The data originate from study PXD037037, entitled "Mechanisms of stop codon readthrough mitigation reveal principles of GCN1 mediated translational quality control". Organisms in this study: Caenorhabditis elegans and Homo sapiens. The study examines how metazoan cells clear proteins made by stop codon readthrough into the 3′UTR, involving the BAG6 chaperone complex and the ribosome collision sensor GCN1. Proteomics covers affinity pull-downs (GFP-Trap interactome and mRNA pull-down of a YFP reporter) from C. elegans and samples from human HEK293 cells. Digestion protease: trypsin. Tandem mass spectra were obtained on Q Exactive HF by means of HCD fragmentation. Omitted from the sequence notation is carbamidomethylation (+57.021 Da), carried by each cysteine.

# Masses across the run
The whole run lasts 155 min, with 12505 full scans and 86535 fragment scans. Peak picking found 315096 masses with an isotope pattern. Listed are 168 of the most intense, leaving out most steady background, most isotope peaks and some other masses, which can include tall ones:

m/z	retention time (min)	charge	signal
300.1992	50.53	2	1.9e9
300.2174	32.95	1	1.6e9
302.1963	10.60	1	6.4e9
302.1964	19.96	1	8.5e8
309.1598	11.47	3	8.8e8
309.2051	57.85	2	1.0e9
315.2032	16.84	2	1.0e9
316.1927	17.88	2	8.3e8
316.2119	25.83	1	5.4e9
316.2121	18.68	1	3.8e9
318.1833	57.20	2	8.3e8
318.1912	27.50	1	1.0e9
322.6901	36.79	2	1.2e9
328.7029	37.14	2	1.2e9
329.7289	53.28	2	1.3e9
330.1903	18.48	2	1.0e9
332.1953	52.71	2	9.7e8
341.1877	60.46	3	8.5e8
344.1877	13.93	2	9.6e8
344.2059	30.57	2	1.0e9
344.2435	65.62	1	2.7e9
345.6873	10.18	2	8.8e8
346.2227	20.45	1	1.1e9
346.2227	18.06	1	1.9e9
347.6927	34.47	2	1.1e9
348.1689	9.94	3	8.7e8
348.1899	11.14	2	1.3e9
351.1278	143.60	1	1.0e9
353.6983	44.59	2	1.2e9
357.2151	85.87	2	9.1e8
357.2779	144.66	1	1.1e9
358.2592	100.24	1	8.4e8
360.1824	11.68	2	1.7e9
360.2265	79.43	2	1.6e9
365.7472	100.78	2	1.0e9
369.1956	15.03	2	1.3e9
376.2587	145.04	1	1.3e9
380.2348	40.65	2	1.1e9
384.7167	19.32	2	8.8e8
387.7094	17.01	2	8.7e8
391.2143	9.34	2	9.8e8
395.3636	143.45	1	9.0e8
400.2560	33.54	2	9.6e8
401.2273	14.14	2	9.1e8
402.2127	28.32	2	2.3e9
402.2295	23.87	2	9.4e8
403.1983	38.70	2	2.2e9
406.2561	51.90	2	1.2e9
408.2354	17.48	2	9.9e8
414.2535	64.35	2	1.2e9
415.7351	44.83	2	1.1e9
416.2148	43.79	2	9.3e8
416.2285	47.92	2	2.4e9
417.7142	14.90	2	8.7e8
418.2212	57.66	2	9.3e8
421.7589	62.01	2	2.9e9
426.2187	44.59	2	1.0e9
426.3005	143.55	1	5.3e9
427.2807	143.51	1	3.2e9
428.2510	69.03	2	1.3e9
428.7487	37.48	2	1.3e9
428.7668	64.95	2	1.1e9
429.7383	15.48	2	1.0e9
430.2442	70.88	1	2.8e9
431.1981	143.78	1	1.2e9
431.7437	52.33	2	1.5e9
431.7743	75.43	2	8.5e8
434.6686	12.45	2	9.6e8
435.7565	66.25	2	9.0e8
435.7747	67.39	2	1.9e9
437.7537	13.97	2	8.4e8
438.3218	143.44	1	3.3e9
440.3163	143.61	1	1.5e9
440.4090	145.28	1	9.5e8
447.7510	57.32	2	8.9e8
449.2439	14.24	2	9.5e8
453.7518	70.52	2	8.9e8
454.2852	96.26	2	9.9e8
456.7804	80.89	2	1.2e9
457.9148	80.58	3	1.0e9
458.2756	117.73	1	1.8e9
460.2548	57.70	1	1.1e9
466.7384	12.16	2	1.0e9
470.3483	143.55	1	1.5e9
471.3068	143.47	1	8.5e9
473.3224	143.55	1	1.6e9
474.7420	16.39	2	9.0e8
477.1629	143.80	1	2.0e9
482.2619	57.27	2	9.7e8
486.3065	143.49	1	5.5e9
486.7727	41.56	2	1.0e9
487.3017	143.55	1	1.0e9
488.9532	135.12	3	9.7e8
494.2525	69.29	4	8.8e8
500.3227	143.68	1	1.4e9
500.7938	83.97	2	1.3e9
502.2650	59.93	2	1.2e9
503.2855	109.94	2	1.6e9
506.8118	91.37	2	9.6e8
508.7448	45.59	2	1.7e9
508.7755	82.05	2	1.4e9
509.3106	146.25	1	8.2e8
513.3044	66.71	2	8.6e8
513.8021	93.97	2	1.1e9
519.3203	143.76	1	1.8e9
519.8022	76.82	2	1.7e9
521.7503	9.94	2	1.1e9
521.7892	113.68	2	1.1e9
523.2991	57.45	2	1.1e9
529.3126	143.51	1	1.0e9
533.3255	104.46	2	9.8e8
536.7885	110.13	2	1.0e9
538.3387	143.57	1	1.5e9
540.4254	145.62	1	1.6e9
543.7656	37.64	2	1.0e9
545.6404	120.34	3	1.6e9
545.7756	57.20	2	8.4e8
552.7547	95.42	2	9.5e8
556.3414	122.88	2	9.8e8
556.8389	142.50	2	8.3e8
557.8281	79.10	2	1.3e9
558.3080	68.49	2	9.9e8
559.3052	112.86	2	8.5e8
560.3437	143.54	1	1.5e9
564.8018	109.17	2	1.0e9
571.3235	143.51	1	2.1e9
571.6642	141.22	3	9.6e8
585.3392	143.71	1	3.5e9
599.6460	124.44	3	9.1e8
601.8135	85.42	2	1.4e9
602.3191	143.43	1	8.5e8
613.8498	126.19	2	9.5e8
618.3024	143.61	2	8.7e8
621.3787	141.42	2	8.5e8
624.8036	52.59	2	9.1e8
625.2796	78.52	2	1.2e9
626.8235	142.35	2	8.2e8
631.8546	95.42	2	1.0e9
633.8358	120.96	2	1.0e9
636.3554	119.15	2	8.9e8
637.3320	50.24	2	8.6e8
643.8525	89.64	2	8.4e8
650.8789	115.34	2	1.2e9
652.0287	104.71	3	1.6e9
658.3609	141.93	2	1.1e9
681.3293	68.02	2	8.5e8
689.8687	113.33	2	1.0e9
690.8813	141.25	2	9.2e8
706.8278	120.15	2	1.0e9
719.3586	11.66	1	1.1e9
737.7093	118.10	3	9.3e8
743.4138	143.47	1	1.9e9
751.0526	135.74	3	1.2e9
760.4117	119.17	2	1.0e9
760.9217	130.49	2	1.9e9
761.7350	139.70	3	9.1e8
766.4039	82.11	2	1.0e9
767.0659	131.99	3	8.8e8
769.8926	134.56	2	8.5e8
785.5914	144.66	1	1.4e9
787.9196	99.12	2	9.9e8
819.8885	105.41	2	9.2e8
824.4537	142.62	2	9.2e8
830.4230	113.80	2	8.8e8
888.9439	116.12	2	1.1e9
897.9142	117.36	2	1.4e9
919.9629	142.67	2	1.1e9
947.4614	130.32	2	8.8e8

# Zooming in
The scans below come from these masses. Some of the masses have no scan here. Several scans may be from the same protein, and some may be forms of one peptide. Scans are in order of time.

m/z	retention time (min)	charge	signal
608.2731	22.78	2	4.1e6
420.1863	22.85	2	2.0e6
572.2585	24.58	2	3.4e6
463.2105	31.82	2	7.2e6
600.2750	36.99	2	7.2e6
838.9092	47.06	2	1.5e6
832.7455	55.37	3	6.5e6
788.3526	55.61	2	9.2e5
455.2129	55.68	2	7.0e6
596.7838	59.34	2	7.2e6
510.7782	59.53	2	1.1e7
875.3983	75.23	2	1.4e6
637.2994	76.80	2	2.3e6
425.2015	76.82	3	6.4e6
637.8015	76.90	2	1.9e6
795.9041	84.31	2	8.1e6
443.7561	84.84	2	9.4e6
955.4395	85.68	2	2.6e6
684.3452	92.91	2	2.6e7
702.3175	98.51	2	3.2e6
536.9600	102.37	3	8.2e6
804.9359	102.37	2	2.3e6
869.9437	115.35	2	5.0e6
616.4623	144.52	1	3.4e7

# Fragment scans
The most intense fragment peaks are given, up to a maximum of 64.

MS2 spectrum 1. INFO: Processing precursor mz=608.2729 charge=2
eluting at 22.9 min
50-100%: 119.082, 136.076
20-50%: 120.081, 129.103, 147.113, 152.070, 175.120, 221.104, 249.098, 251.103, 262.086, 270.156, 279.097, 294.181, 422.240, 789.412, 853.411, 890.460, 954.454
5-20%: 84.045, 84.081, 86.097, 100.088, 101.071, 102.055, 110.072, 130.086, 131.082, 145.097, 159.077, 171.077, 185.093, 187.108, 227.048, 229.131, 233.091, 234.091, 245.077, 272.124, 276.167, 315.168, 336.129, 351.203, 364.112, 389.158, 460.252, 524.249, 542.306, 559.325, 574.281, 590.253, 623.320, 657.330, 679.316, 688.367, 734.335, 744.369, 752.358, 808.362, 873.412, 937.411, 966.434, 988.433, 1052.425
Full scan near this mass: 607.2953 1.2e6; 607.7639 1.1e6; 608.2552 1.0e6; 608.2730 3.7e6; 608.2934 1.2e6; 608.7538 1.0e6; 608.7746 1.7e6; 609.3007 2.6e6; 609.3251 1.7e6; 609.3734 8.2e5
Peak identities:
y1+ +R 175.120
y2+ +T 276.167
y4+ +TM[Oxidation] 524.249
y5+ +V 623.320
y6+ +E 752.358
y7+ +T 853.411
y8+ +T 954.454
b2+ +TC 262.086
y4-CH4SO+ 460.252
y6-CH4SO+ 688.367
y7-CH4SO+ 789.412
y8-CH4SO+ 890.460
a2+ 234.091
imm. E-H2O 84.045
imm. E 102.055
Best candidate: TCTTEVTM[Oxidation]TR
Estimated probability: 99%

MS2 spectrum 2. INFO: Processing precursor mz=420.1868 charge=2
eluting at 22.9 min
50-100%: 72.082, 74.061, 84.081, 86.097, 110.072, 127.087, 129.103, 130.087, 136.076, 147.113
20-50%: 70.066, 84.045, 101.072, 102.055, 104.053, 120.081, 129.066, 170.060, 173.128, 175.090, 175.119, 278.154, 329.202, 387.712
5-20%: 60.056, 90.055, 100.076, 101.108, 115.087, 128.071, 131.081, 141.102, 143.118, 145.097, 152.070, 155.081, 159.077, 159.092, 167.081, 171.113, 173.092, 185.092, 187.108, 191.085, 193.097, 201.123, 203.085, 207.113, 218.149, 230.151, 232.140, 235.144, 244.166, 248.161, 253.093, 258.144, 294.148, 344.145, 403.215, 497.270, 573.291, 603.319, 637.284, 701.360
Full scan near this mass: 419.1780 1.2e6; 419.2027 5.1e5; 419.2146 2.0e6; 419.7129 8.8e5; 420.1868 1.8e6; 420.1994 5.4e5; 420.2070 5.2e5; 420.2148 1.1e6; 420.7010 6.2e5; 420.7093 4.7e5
Peak identities:
y1+ +K 147.113
y2+ +M[Oxidation] 294.148
y5+ +LDD 637.284
b2+ +AM 203.085
y1-H2O+ 129.103
y1-NH3+ 130.087
y2-CH4SO+ 230.151
y5-CH4SO+ 573.291
a2+ 175.090
int(LDD) 344.145
imm. K-NH3 84.081
imm. L/I 86.097
imm. K 101.108
imm. M 104.053
Best candidate: AMLDDM[Oxidation]K
Estimated probability: 90%

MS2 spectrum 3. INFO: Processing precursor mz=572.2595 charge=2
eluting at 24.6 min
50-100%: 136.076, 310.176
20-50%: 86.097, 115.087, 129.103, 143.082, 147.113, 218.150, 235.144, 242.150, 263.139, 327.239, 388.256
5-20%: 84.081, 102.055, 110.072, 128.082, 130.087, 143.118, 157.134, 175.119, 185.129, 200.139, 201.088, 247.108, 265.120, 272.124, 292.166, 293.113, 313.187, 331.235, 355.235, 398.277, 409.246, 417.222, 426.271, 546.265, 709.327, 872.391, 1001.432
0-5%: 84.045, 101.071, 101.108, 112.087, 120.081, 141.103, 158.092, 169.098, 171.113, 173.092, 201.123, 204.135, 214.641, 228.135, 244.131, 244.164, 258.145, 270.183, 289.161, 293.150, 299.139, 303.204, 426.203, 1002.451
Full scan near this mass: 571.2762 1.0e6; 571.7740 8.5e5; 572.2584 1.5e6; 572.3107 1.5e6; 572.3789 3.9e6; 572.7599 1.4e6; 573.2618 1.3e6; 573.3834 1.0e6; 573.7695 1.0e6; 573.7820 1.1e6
Peak identities:
y1+ +R 175.119
y2+ +N 289.161
y3+ +Q 417.222
y4+ +E 546.265
y5+ +Y 709.327
y6+ +Y 872.391
y7+ +E 1001.432
b2+ +AA 143.082
b3+ +E 272.124
y1-NH3+ 158.092
y4-NH3++ 265.120
a2+ 115.087
a3+ 244.131
imm. E-H2O 84.045
imm. Q 101.071
imm. E 102.055
imm. R-NH3 112.087
imm. Y 136.076
Best candidate: AAEYYEQNR
Estimated probability: 99%

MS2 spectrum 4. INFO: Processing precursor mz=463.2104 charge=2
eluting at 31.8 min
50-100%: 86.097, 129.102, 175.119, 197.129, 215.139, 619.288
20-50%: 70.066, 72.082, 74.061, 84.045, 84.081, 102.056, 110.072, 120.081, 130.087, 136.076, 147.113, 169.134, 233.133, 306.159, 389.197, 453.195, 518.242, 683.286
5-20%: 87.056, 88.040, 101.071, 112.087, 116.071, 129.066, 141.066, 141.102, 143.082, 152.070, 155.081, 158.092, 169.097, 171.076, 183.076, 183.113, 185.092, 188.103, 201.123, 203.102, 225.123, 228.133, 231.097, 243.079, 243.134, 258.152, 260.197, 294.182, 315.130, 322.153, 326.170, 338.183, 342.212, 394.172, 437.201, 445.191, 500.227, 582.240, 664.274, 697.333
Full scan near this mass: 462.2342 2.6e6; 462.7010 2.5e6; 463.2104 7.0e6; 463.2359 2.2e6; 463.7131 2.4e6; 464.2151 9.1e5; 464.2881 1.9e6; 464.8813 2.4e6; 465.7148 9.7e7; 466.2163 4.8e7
Peak identities:
y1+ +R 175.119
y2+ +M 306.159
y3+ +M[Oxidation] 453.195
y4+ +E 582.240
y5+ +T 683.286
b2+ +EL 243.134
y1-NH3+ 158.092
y3-CH4SO+ 389.197
y4-CH4SO+ 518.242
y5-CH4SO+ 619.288
b2-H2O+ 225.123
b3-H2O+ 326.170
a1+ 102.056
a2+ 215.139
imm. T 74.061
imm. E-H2O 84.045
imm. L/I 86.097
imm. R-NH3 112.087
Best candidate: ELTEM[Oxidation]MR
Estimated probability: 60%
Competing matches: ELTEMM[Oxidation]R [35%]
The peaks do not settle the modification site.

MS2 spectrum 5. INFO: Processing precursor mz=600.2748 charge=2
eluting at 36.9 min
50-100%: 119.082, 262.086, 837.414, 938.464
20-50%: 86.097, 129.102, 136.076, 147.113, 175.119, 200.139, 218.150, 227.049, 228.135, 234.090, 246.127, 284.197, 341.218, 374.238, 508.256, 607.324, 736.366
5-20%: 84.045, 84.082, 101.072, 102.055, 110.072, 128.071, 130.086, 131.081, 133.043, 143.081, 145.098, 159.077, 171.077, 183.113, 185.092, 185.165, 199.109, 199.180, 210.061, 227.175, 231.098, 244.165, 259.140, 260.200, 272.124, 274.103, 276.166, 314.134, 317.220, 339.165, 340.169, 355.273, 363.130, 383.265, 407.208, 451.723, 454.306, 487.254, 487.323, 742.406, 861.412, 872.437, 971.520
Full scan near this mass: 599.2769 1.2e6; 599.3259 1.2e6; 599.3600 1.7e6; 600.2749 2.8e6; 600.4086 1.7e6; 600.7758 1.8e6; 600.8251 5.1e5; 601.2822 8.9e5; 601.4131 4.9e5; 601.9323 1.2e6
Compared with scan 1, this peptide measures about 16.00 Da lighter. Shared peaks include scan 1's b2+, y1+ and y2+. Shifted by that mass: that scan's y4+ to 508.256, y5+ to 607.324, y6+ to 736.366, y7+ to 837.414, y8+ to 938.464.
Peak identities:
y1+ +R 175.119
y2+ +T 276.166
y3+ +M 407.208
y4+ +T 508.256
y5+ +V 607.324
y6+ +E 736.366
y7+ +T 837.414
y8+ +T 938.464
b2+ +TC 262.086
b3+ +T 363.130
y2-NH3+ 259.140
a2+ 234.090
imm. E-H2O 84.045
imm. E 102.055
imm. C(cam) 133.043
Best candidate: TCTTEVTMTR
Estimated probability: 99%

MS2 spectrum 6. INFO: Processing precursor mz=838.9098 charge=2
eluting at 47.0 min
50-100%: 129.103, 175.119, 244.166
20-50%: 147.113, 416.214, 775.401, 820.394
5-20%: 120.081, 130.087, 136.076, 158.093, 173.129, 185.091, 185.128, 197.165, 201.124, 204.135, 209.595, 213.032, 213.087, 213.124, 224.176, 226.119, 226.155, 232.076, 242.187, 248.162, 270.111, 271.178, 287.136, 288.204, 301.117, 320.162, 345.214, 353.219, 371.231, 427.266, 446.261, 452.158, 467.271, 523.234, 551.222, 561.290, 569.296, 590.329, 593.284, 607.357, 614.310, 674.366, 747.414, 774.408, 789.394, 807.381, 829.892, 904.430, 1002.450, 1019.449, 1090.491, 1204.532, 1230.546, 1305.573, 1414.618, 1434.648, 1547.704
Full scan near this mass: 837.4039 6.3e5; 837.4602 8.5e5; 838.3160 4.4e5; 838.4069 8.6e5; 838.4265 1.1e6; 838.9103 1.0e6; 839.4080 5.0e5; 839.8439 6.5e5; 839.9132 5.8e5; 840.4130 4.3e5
Peak identities:
y1+ +K 147.113
y2+ +P 244.166
y3+ +T 345.214
y4+ +T 446.261
y5+ +D 561.290
y6+ +L 674.366
y7+ +D 789.394
y8+ +D 904.430
y9+ +D 1019.449
y10+ +A 1090.491
y11+ +N 1204.532
y12+ +T 1305.573
y13+ +E 1434.648
y14+ +L 1547.704
b2+ +KL 242.187
b3+ +E 371.231
b9+ 1002.450
b11+ +LD 1230.546
y1-H2O+ 129.103
y1-NH3+ 130.087
y2-H2O+ 226.155
b2-H2O+ 224.176
b3-H2O+ 353.219
b5-NH3+ 569.296
b13-H2O+ 1414.618
precursor-NH3++ 829.892
int(TNA) 287.136
int(NAD) 301.117
Best candidate: KLETNADDDLDTTPK via the M+1 peak
Estimated probability: 99%

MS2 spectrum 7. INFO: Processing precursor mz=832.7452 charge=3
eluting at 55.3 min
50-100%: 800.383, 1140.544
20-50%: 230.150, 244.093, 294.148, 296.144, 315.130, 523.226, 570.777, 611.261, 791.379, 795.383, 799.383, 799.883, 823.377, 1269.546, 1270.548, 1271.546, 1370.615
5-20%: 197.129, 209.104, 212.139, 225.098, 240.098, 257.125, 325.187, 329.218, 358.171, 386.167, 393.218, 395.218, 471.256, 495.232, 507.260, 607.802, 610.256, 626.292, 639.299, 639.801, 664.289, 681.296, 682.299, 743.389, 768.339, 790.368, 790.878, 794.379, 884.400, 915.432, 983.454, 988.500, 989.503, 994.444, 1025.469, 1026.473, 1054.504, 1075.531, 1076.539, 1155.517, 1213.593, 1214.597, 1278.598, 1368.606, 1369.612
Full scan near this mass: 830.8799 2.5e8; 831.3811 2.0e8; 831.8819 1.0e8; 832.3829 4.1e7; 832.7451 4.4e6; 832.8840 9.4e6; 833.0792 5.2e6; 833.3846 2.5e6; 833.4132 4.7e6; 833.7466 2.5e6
Peak identities:
y4+ 507.260
y6+ +HV 743.389
y8+ +GD 915.432
y10+ +PQ 1140.544
y10++ 570.777
b4+ 471.256
y3-H2O+ 329.218
y9-NH3+ 1026.473
y11-H2O++ 626.292
y16-NH3++ 884.400
b2-H2O+ 197.129
b3-H2O+ 325.187
Best candidate: LTQQLQQQGTTEPQGDHVCTVK
Estimated probability: 90%

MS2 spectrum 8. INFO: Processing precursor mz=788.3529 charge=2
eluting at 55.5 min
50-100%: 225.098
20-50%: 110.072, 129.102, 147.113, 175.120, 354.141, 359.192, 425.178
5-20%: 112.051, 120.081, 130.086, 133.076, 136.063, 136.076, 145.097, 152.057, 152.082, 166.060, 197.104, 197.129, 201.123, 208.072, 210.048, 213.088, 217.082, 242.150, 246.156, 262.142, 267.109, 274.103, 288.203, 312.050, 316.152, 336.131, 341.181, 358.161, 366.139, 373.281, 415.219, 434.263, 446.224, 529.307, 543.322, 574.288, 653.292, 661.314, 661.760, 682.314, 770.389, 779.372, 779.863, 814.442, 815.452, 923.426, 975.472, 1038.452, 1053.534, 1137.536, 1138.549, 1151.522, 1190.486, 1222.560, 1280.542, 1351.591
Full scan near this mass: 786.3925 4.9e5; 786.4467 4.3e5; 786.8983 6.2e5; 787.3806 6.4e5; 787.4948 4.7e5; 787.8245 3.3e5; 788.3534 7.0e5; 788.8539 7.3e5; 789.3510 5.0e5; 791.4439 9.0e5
Peak identities:
y1+ +K 147.113
y2+ +D 262.142
y3+ +P 359.192
y4+ +S 446.224
y6+ +GA 574.288
y7+ +S 661.314
y10+ +DFD 1038.452
y11+ +L 1151.522
y12+ +A 1222.560
y13+ +E 1351.591
b2+ +SH 225.098
b3+ +E 354.141
b4+ +A 425.178
b6+ +LD 653.292
y1-H2O+ 129.102
y1-NH3+ 130.086
y3-H2O+ 341.181
b3-H2O+ 336.131
a2+ 197.104
int(PD) 213.088
int(HE) 267.109
imm. H 110.072
imm. F 120.081
Best candidate: SHEALDFDSGASPDK
Estimated probability: 99%

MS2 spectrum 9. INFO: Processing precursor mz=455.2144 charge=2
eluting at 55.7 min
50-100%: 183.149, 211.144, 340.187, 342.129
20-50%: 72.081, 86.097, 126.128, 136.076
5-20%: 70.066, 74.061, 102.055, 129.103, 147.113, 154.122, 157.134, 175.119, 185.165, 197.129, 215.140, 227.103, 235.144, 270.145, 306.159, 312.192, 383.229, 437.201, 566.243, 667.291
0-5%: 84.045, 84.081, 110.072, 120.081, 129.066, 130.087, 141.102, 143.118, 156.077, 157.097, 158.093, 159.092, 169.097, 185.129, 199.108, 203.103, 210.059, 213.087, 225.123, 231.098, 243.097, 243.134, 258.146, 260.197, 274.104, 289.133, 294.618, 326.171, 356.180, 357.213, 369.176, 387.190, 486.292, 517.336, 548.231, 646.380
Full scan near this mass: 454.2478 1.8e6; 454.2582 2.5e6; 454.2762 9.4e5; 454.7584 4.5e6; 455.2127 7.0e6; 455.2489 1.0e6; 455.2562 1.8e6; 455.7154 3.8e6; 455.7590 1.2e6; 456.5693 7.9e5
Peak identities:
y1+ +R 175.119
y2+ +M 306.159
y3+ +M 437.201
y4+ +E 566.243
y5+ +T 667.291
b2+ +EL 243.134
y1-NH3+ 158.093
y2-NH3+ 289.133
y4-H2O+ 548.231
b2-H2O+ 225.123
b3-H2O+ 326.171
a1+ 102.055
a2+ 215.140
imm. T 74.061
imm. E-H2O 84.045
imm. L/I 86.097
Best candidate: ELTEMMR
Estimated probability: 99%

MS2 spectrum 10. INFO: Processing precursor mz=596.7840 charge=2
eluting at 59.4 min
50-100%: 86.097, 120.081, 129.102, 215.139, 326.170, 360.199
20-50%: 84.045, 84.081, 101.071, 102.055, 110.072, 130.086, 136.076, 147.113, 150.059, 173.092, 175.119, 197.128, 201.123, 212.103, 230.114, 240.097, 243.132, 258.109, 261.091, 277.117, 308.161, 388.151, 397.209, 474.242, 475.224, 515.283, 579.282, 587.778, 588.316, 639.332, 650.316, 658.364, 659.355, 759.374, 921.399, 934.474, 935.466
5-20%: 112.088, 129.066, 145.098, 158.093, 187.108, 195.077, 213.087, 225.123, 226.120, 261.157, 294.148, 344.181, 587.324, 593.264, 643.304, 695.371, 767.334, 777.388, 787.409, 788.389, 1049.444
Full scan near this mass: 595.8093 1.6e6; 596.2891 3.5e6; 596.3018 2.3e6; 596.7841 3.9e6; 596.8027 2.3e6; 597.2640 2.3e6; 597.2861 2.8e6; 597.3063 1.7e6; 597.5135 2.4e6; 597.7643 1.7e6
Peak identities:
y1+ +R 175.119
y4+ +GAG 360.199
y5+ +N[Deamidated] 475.224
y6+ +L 588.316
y7+ +A 659.355
y8+ +E 788.389
y9+ +F 935.466
b2+ +QE 258.109
y1-NH3+ 158.093
b2-H2O+ 240.097
b3-NH3+ 388.151
a1+ 101.071
a2+ 230.114
precursor-H2O++ 587.778
imm. E-H2O 84.045
imm. L/I 86.097
imm. E 102.055
imm. R-NH3 112.088
imm. F 120.081
Best candidate: QEFEALN[Deamidated]GAGR
Estimated probability: 95%

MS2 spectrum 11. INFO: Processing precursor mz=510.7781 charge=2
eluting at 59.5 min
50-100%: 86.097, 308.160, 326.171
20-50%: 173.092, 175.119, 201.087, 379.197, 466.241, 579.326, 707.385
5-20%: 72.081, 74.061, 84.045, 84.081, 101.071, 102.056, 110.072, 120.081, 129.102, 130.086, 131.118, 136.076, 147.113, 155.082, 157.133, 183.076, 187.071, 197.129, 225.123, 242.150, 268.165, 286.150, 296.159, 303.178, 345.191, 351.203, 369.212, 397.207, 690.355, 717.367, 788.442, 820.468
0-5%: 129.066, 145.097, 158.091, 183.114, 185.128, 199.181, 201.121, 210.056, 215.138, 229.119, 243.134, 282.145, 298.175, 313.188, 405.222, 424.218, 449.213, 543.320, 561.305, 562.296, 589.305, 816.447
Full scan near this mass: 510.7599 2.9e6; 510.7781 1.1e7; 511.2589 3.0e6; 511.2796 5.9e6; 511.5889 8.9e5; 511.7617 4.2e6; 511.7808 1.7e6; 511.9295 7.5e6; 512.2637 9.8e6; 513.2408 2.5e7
Peak identities:
y1+ +R 175.119
y2+ +Q 303.178
y3+ +Y 466.241
y4+ +I 579.326
y5+ +Q 707.385
y6+ +L 820.468
b2+ +EA 201.087
y1-NH3+ 158.091
y2-NH3+ 286.150
y3-NH3+ 449.213
y4-NH3+ 562.296
y5-NH3+ 690.355
b2-H2O+ 183.076
b3-H2O+ 296.159
b4-H2O+ 424.218
a1+ 102.056
a2+ 173.092
int(AL-CO) 157.133
int(AL) 185.128
int(LQ) 242.150
int(ALQ) 313.188
imm. E-H2O 84.045
imm. L/I 86.097
imm. Q 101.071
imm. Y 136.076
Best candidate: EALQIYQR
Estimated probability: 98%

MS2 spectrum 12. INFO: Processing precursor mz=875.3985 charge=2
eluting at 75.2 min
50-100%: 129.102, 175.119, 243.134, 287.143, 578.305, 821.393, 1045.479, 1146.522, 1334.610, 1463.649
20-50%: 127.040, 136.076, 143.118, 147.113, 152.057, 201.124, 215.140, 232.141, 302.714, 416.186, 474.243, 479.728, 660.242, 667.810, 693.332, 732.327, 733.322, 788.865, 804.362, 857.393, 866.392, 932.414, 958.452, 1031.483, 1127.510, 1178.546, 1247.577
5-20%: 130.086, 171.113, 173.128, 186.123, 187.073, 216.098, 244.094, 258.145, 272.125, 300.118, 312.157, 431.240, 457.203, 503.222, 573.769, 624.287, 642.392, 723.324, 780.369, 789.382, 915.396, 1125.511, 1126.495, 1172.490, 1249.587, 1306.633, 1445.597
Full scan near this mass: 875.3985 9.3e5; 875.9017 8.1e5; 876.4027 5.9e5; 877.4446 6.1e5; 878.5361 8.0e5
Peak identities:
y1+ +R 175.119
y3+ +QQ 431.240
y4+ +F 578.305
y5+ +D 693.332
y6+ +Q 821.393
y7+ +H 958.452
y7++ 479.728
y8+ +S 1045.479
y9+ +T 1146.522
y9++ 573.769
y10+ +T 1247.577
y10++ 624.287
y11+ +S 1334.610
y11++ 667.810
y12+ +E 1463.649
y12++ 732.327
y13++ +I 788.865
b2+ +[Acetyl]-MI 287.143
b3+ +E 416.186
b4+ +S 503.222
b10+ 1172.490
y6-NH3+ 804.362
y12-H2O++ 723.324
y13-NH3++ 780.369
precursor-H2O++ 866.392
int(IE-CO) 215.140
int(QD-CO) 216.098
int(IE) 243.134
int(QD) 244.094
Best candidate: [Acetyl]-MIESTTSHQDFQQR
Estimated probability: 99%

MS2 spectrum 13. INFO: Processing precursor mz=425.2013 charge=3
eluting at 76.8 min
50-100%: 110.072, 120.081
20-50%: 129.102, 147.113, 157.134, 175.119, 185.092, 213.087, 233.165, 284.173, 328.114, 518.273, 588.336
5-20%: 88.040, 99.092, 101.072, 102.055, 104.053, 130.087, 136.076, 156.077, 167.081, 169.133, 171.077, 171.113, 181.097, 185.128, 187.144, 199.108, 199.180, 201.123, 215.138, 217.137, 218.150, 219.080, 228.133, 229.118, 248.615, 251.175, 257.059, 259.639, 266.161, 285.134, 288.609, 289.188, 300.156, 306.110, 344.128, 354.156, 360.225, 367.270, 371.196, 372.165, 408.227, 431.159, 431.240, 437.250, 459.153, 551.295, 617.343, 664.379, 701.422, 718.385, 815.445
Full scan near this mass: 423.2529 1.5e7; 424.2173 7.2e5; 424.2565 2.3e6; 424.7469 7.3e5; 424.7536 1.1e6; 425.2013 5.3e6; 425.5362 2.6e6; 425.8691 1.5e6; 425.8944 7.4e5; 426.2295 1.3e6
Peak identities:
y1+ +K 147.113
y2+ +H 284.173
y3+ +F 431.240
y4+ +S 518.273
y4++ 259.639
y5+ +V 617.343
y6+ +T 718.385
y7+ +P 815.445
y7++ 408.227
b2+ +DP 213.087
b3+ +D 328.114
b4+ +M 459.153
y1-H2O+ 129.102
y1-NH3+ 130.087
y2-H2O+ 266.161
a1+ 88.040
a2+ 185.092
a4+ 431.159
int(PT-CO) 171.113
int(PT-H2O) 181.097
int(PT) 199.108
int(TV) 201.123
int(FH) 285.134
int(PDM) 344.128
int(SFH-H2O) 354.156
int(SFH) 372.165
imm. M 104.053
imm. H 110.072
imm. F 120.081
Best candidate: DPDMPTVSFHK
Estimated probability: 99%

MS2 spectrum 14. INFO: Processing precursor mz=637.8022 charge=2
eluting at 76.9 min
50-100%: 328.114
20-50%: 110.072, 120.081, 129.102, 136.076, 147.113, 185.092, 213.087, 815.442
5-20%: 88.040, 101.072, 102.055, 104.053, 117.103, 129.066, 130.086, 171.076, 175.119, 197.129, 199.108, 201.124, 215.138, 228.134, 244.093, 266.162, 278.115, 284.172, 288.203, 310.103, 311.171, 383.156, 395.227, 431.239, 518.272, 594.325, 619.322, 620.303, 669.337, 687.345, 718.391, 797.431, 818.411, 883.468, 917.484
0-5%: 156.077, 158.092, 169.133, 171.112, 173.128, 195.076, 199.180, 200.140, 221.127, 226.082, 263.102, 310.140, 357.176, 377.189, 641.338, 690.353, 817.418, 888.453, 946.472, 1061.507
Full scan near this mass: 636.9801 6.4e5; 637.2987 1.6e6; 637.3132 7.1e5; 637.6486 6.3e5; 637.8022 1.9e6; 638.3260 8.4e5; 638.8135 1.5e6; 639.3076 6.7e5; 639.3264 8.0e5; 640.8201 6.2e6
Peak identities:
y1+ +K 147.113
y2+ +H 284.172
y3+ +F 431.239
y4+ +S 518.272
y6+ +TV 718.391
y7+ +P 815.442
y8+ +M 946.472
y9+ +D 1061.507
b2+ +DP 213.087
b3+ +D 328.114
y1-H2O+ 129.102
y1-NH3+ 130.086
y2-H2O+ 266.162
y7-H2O+ 797.431
b2-H2O+ 195.076
b3-H2O+ 310.103
a1+ 88.040
a2+ 185.092
int(PT-CO) 171.112
int(TV-CO) 173.128
int(PT) 199.108
int(TV) 201.124
int(PTVSFH) 669.337
imm. M 104.053
imm. H 110.072
imm. F 120.081
Best candidate: DPDMPTVSFHK via the M+1 peak
Estimated probability: 99%

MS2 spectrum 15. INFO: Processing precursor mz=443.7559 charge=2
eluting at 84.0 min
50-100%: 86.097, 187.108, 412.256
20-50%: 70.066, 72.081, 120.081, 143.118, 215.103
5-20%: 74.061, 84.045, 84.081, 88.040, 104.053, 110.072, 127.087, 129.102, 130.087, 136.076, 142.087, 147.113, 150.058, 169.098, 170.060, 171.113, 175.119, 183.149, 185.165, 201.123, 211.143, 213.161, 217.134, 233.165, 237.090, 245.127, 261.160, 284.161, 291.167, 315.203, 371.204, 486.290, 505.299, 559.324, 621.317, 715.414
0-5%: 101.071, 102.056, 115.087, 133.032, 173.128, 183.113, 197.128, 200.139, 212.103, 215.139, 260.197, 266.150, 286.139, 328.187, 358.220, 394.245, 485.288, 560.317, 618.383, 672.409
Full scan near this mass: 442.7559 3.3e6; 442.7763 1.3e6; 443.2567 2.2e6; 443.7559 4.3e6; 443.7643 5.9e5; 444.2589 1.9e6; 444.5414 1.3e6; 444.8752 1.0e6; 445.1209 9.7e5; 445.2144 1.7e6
Peak identities:
y1+ +K 147.113
y3+ +PA 315.203
y4+ +P 412.256
y5+ +F 559.324
y6+ +L 672.409
b2+ +DV 215.103
b3+ +L 328.187
y1-H2O+ 129.102
y1-NH3+ 130.087
y2-H2O+ 200.139
y2-NH3+ 201.123
y4-H2O+ 394.245
a1+ 88.040
a2+ 187.108
int(PA) 169.098
int(VL-CO) 185.165
int(VL) 213.161
int(FP-CO) 217.134
int(LF-CO) 233.165
int(FP) 245.127
int(LF) 261.160
int(PPA) 266.150
imm. P 70.066
imm. V 72.081
imm. K-NH3 84.081
imm. L/I 86.097
imm. F 120.081
Best candidate: DVLFPPAK
Estimated probability: 99%

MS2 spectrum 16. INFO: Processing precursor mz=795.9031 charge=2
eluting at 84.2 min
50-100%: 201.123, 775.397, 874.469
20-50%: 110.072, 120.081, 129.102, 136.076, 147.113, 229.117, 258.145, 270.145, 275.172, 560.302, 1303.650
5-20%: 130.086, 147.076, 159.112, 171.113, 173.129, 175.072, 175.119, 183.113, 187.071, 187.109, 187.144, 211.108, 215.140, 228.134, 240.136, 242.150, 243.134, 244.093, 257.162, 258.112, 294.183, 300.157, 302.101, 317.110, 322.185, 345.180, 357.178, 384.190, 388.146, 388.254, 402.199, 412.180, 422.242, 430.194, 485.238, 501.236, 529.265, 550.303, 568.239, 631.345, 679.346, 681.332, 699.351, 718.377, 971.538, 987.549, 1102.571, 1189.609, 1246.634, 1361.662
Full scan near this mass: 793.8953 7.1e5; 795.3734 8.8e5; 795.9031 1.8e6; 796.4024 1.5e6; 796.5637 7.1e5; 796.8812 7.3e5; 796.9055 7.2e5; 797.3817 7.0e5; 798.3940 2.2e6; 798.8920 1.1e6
Peak identities:
y1+ +K 147.113
y2+ +Q 275.172
y3+ +I 388.254
y5+ +GD 560.302
y6+ +A 631.345
y7+ +S 718.377
y8+ +G 775.397
y9+ +V 874.469
y10+ +L 987.549
y11+ +D 1102.571
y12+ +S 1189.609
y13+ +G 1246.634
y14+ +G 1303.650
b2+ +SS 175.072
b4+ +LG 345.180
b5+ +G 402.199
y1-H2O+ 129.102
y1-NH3+ 130.086
y2-H2O+ 257.162
y2-NH3+ 258.145
b3-H2O+ 270.145
b5-H2O+ 384.190
a2+ 147.076
int(LG) 171.113
int(SL-CO) 173.129
int(SL-H2O) 183.113
int(SL) 201.123
int(LGG) 228.134
int(DL) 229.117
int(IQ) 242.150
int(AGD) 244.093
int(GGSD) 317.110
int(DIQ) 357.178
Best candidate: SSLGGSDLVGSAGDIQK
Estimated probability: 99%

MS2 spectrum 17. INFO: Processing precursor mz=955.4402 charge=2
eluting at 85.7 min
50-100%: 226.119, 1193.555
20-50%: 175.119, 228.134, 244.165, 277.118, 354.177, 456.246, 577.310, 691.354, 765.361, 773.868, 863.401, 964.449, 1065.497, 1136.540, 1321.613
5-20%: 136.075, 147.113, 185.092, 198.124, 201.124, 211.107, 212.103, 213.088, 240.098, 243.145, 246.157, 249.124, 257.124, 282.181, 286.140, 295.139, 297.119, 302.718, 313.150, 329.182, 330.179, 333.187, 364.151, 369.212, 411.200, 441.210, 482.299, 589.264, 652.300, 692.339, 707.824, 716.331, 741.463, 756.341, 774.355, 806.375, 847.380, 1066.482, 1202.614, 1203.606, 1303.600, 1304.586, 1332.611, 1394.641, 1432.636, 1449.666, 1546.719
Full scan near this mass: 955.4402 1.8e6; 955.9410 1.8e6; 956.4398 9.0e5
Peak identities:
y1+ +R 175.119
y2+ +A 246.157
y3+ +S 333.187
y5+ +PF 577.310
y6+ +N 691.354
y7+ +D 806.375
y8+ +G 863.401
y9+ +T 964.449
y10+ +T 1065.497
y11+ +A 1136.540
y12+ +G 1193.555
y13+ +Q 1321.613
y14+ +Q 1449.666
y15+ +P 1546.719
y15++ 773.868
b2+ +FE 277.118
b3+ +S 364.151
b5+ +PQ 589.264
y13-H2O+ 1303.600
y13-NH3+ 1304.586
y13-H2O++ 652.300
y14-NH3+ 1432.636
y14-H2O++ 716.331
y15-NH3++ 765.361
b7-H2O+ 756.341
a2+ 249.124
int(SP) 185.092
int(PQ-CO) 198.124
int(NP) 212.103
int(PQ) 226.119
int(QQ) 257.124
int(SPQ-H2O) 295.139
int(SPQ) 313.150
int(PQQ) 354.177
int(PQQG) 411.200
int(SPQQ) 441.210
Best candidate: FESPQQGATTGDNPFSAR
Estimated probability: 99%

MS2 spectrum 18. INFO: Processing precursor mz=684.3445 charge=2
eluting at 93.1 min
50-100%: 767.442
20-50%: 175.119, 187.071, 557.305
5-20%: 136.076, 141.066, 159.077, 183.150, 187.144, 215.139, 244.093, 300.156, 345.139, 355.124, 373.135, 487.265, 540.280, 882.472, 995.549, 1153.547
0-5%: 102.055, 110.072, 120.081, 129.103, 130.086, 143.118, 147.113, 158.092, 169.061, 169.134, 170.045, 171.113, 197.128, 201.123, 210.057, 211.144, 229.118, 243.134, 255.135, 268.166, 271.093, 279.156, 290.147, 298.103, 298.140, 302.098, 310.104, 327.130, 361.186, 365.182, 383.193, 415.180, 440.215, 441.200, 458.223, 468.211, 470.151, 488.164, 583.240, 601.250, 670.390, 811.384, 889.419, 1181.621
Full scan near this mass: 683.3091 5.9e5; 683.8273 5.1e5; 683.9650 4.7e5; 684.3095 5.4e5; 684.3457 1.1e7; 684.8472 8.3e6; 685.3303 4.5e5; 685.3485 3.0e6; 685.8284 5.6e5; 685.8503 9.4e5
Peak identities:
y1+ +R 175.119
y2+ +D 290.147
y3+ +A 361.186
y5+ +PV 557.305
y6+ +I 670.390
y7+ +P 767.442
y8+ +D 882.472
y9+ +L 995.549
y11+ +GE 1181.621
b2+ +GE 187.071
b3+ +G 244.093
b4+ +E 373.135
b6+ +LD 601.250
b8+ +PI 811.384
y1-NH3+ 158.092
y5-NH3+ 540.280
b2-H2O+ 169.061
b4-H2O+ 355.124
b5-H2O+ 468.211
b6-H2O+ 583.240
a2+ 159.077
a4+ 345.139
int(VA-CO) 143.118
int(PV-CO) 169.134
int(VA) 171.113
int(PI-CO) 183.150
int(PV) 197.128
int(LD-CO) 201.123
int(PI) 211.144
int(EL-CO) 215.139
int(LD) 229.118
int(EL) 243.134
int(PVA) 268.166
int(GEL) 300.156
int(PVAD) 383.193
int(GELD) 415.180
imm. E 102.055
Best candidate: GEGELDPIPVADR
Estimated probability: 99%

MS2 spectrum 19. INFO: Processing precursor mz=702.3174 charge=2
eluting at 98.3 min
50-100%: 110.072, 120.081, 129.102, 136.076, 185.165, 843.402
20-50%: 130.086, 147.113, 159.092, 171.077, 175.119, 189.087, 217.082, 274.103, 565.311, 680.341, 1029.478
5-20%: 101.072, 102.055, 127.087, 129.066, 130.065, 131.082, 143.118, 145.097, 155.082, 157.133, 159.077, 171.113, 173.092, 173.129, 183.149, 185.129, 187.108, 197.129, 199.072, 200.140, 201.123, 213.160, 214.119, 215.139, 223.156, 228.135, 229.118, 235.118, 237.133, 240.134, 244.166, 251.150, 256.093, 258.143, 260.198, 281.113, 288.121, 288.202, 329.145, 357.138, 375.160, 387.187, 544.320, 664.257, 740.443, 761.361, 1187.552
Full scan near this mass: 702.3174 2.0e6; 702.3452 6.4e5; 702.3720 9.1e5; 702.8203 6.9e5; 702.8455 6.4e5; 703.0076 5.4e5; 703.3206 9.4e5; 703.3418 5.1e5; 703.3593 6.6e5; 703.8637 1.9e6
Peak identities:
y1+ +R 175.119
y2+ +L 288.202
y4+ +YN 565.311
y5+ +D 680.341
y6+ +Y 843.402
y7+ +W 1029.478
y9+ +GT 1187.552
b2+ +TD 217.082
b3+ +G 274.103
b2-H2O+ 199.072
b3-H2O+ 256.093
b4-H2O+ 357.138
a2+ 189.087
imm. Y 136.076
imm. W 159.092
Best candidate: TDGTWYDYNLR
Estimated probability: 99%

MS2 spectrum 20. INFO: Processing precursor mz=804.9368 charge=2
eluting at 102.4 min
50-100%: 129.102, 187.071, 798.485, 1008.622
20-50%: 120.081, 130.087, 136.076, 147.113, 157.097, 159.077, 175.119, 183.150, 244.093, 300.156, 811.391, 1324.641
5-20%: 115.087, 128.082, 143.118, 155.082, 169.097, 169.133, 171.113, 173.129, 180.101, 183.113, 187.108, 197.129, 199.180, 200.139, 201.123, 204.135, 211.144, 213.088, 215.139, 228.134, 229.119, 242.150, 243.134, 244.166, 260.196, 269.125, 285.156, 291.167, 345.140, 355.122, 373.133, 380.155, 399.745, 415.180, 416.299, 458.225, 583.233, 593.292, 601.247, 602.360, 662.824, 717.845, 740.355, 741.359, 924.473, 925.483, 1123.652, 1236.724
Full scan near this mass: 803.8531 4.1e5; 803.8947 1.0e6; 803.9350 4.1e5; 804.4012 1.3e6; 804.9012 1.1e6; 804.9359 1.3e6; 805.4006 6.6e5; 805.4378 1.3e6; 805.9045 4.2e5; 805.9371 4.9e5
Against scan 18, the neutral mass is about 241.18 Da heavier. Recurring here: that scan's b2+, b3+, b4+, b6+ and b8+. Moved by the same mass: scan 18's y1+ to 416.299 (y3+ here), y3+ to 602.360 (y5+ here), y5+ to 798.485 (y7+ here), y7+ to 1008.622 (y9+ here), y8+ to 1123.652 (y10+ here).
Peak identities:
y1+ +K 147.113
y2+ +L 260.196
y3+ +R 416.299
y5+ +AD 602.360
y7+ +PV 798.485
y7++ 399.745
y9+ +PI 1008.622
y10+ +D 1123.652
y11+ +L 1236.724
b2+ +GE 187.071
b3+ +G 244.093
b4+ +E 373.133
b6+ +LD 601.247
b8+ +PI 811.391
y1-H2O+ 129.102
y1-NH3+ 130.087
b4-H2O+ 355.122
b6-H2O+ 583.233
a2+ 159.077
a4+ 345.140
int(VA-CO) 143.118
int(PV-CO) 169.133
int(VA) 171.113
int(PI-CO) 183.150
int(PV) 197.129
int(LD-CO) 201.123
int(PI) 211.144
int(DP) 213.088
int(EL-CO) 215.139
int(LD) 229.119
int(EL) 243.134
int(GEL) 300.156
int(GELD) 415.180
Best candidate: GEGELDPIPVADRLK
Estimated probability: 99%

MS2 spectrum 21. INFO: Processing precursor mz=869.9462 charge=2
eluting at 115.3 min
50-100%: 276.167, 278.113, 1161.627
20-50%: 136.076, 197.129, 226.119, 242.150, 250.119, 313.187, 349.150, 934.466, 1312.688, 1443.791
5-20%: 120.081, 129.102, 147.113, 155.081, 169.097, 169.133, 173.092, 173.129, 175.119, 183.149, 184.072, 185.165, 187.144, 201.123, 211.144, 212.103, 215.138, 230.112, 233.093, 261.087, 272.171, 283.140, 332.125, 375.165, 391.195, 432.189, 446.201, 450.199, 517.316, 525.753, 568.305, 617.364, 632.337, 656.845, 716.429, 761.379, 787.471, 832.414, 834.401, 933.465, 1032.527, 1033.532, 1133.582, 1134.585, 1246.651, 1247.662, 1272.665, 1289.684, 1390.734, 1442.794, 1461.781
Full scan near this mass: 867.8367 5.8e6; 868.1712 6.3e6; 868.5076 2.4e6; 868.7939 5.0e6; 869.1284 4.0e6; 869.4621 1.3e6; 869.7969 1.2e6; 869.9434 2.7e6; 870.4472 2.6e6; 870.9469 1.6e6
Peak identities:
y1+ +R 175.119
y2+ +T 276.167
y3+ +D 391.195
y5+ +LI 617.364
y6+ +V 716.429
y7+ +A 787.471
y10+ +PNY 1161.627
y11+ +Q 1289.684
y12+ +T 1390.734
y13+ +A 1461.781
b2+ +NY 278.113
b3+ +A 349.150
b4+ +T 450.199
y11-NH3+ 1272.665
b2-NH3+ 261.087
b3-NH3+ 332.125
b4-H2O+ 432.189
a2+ 250.119
int(AT-H2O) 155.081
int(AT) 173.092
int(PN) 212.103
int(QP) 226.119
int(TQ) 230.112
int(PNY) 375.165
int(PNYA) 446.201
imm. Y 136.076
Best candidate: NYATQPNYAVLIDTR
Estimated probability: 99%

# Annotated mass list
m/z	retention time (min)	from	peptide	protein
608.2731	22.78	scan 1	TCTTEVTM[Oxidation]TR	OCIA domain-containing protein (O01572)
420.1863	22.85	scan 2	AMLDDM[Oxidation]K	gfi-2
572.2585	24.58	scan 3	AAEYYEQNR	Gamma-soluble NSF attachment protein (Q9NEQ8)
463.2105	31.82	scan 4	ELTEM[Oxidation]MR (site uncertain)	OCIA domain-containing protein (O01572)
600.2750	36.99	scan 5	TCTTEVTMTR	OCIA domain-containing protein (O01572)
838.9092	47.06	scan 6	KLETNADDDLDTTPK via the M+1 peak	gfi-2
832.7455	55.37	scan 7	LTQQLQQQGTTEPQGDHVCTVK	ced-1
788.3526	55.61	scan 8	SHEALDFDSGASPDK	D-lactate dehydrogenase (cytochrome) (Q8I4K2)
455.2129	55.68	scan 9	ELTEMMR	OCIA domain-containing protein (O01572)
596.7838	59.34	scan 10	QEFEALN[Deamidated]GAGR	ced-1
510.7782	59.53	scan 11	EALQIYQR	Gamma-soluble NSF attachment protein (Q9NEQ8)
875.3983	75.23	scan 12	[Acetyl]-MIESTTSHQDFQQR	dct-6
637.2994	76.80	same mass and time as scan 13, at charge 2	DPDMPTVSFHK	ced-1
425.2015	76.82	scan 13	DPDMPTVSFHK	ced-1
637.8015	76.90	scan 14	DPDMPTVSFHK via the M+1 peak	ced-1
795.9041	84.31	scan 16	SSLGGSDLVGSAGDIQK	grd-10
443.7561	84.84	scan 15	DVLFPPAK	lem-2
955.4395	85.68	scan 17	FESPQQGATTGDNPFSAR	gfi-2
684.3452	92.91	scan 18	GEGELDPIPVADR	clec-63
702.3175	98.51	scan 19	TDGTWYDYNLR	tre-3
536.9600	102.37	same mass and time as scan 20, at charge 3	GEGELDPIPVADRLK	clec-63
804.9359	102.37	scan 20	GEGELDPIPVADRLK	clec-63
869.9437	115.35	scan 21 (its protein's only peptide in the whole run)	NYATQPNYAVLIDTR	tag-229 (rests on one peptide)
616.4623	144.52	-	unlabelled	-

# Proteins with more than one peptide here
- Scans 1, 4, 5 and 9: 2 peptides of OCIA domain-containing protein (CELE_F48C1.6, O01572). These scans cover residues 41-57 of its 245 residues.
- Scans 2, 6 and 17: 3 peptides of ANK_REP_REGION domain-containing protein (gfi-2, Q95ZS1). These scans cover residues 196-202, 330-347 and 430-444 of its 480 residues.
- Scans 3 and 11: 2 peptides of Gamma-soluble NSF attachment protein (CELE_Y59A8B.8, Q9NEQ8). These scans cover residues 64-72 and 135-142 of its 299 residues.
- Scans 7, 10, 13 and 14: 3 peptides of Cell death abnormality protein 1 (ced-1, Q9XWD6). These scans cover residues 27-48, 895-905 and 940-950 of its 1111 residues.
- Scans 18 and 20: 2 peptides of C-type LECtin (clec-63, O45444). These scans cover residues 184-198 of its 411 residues.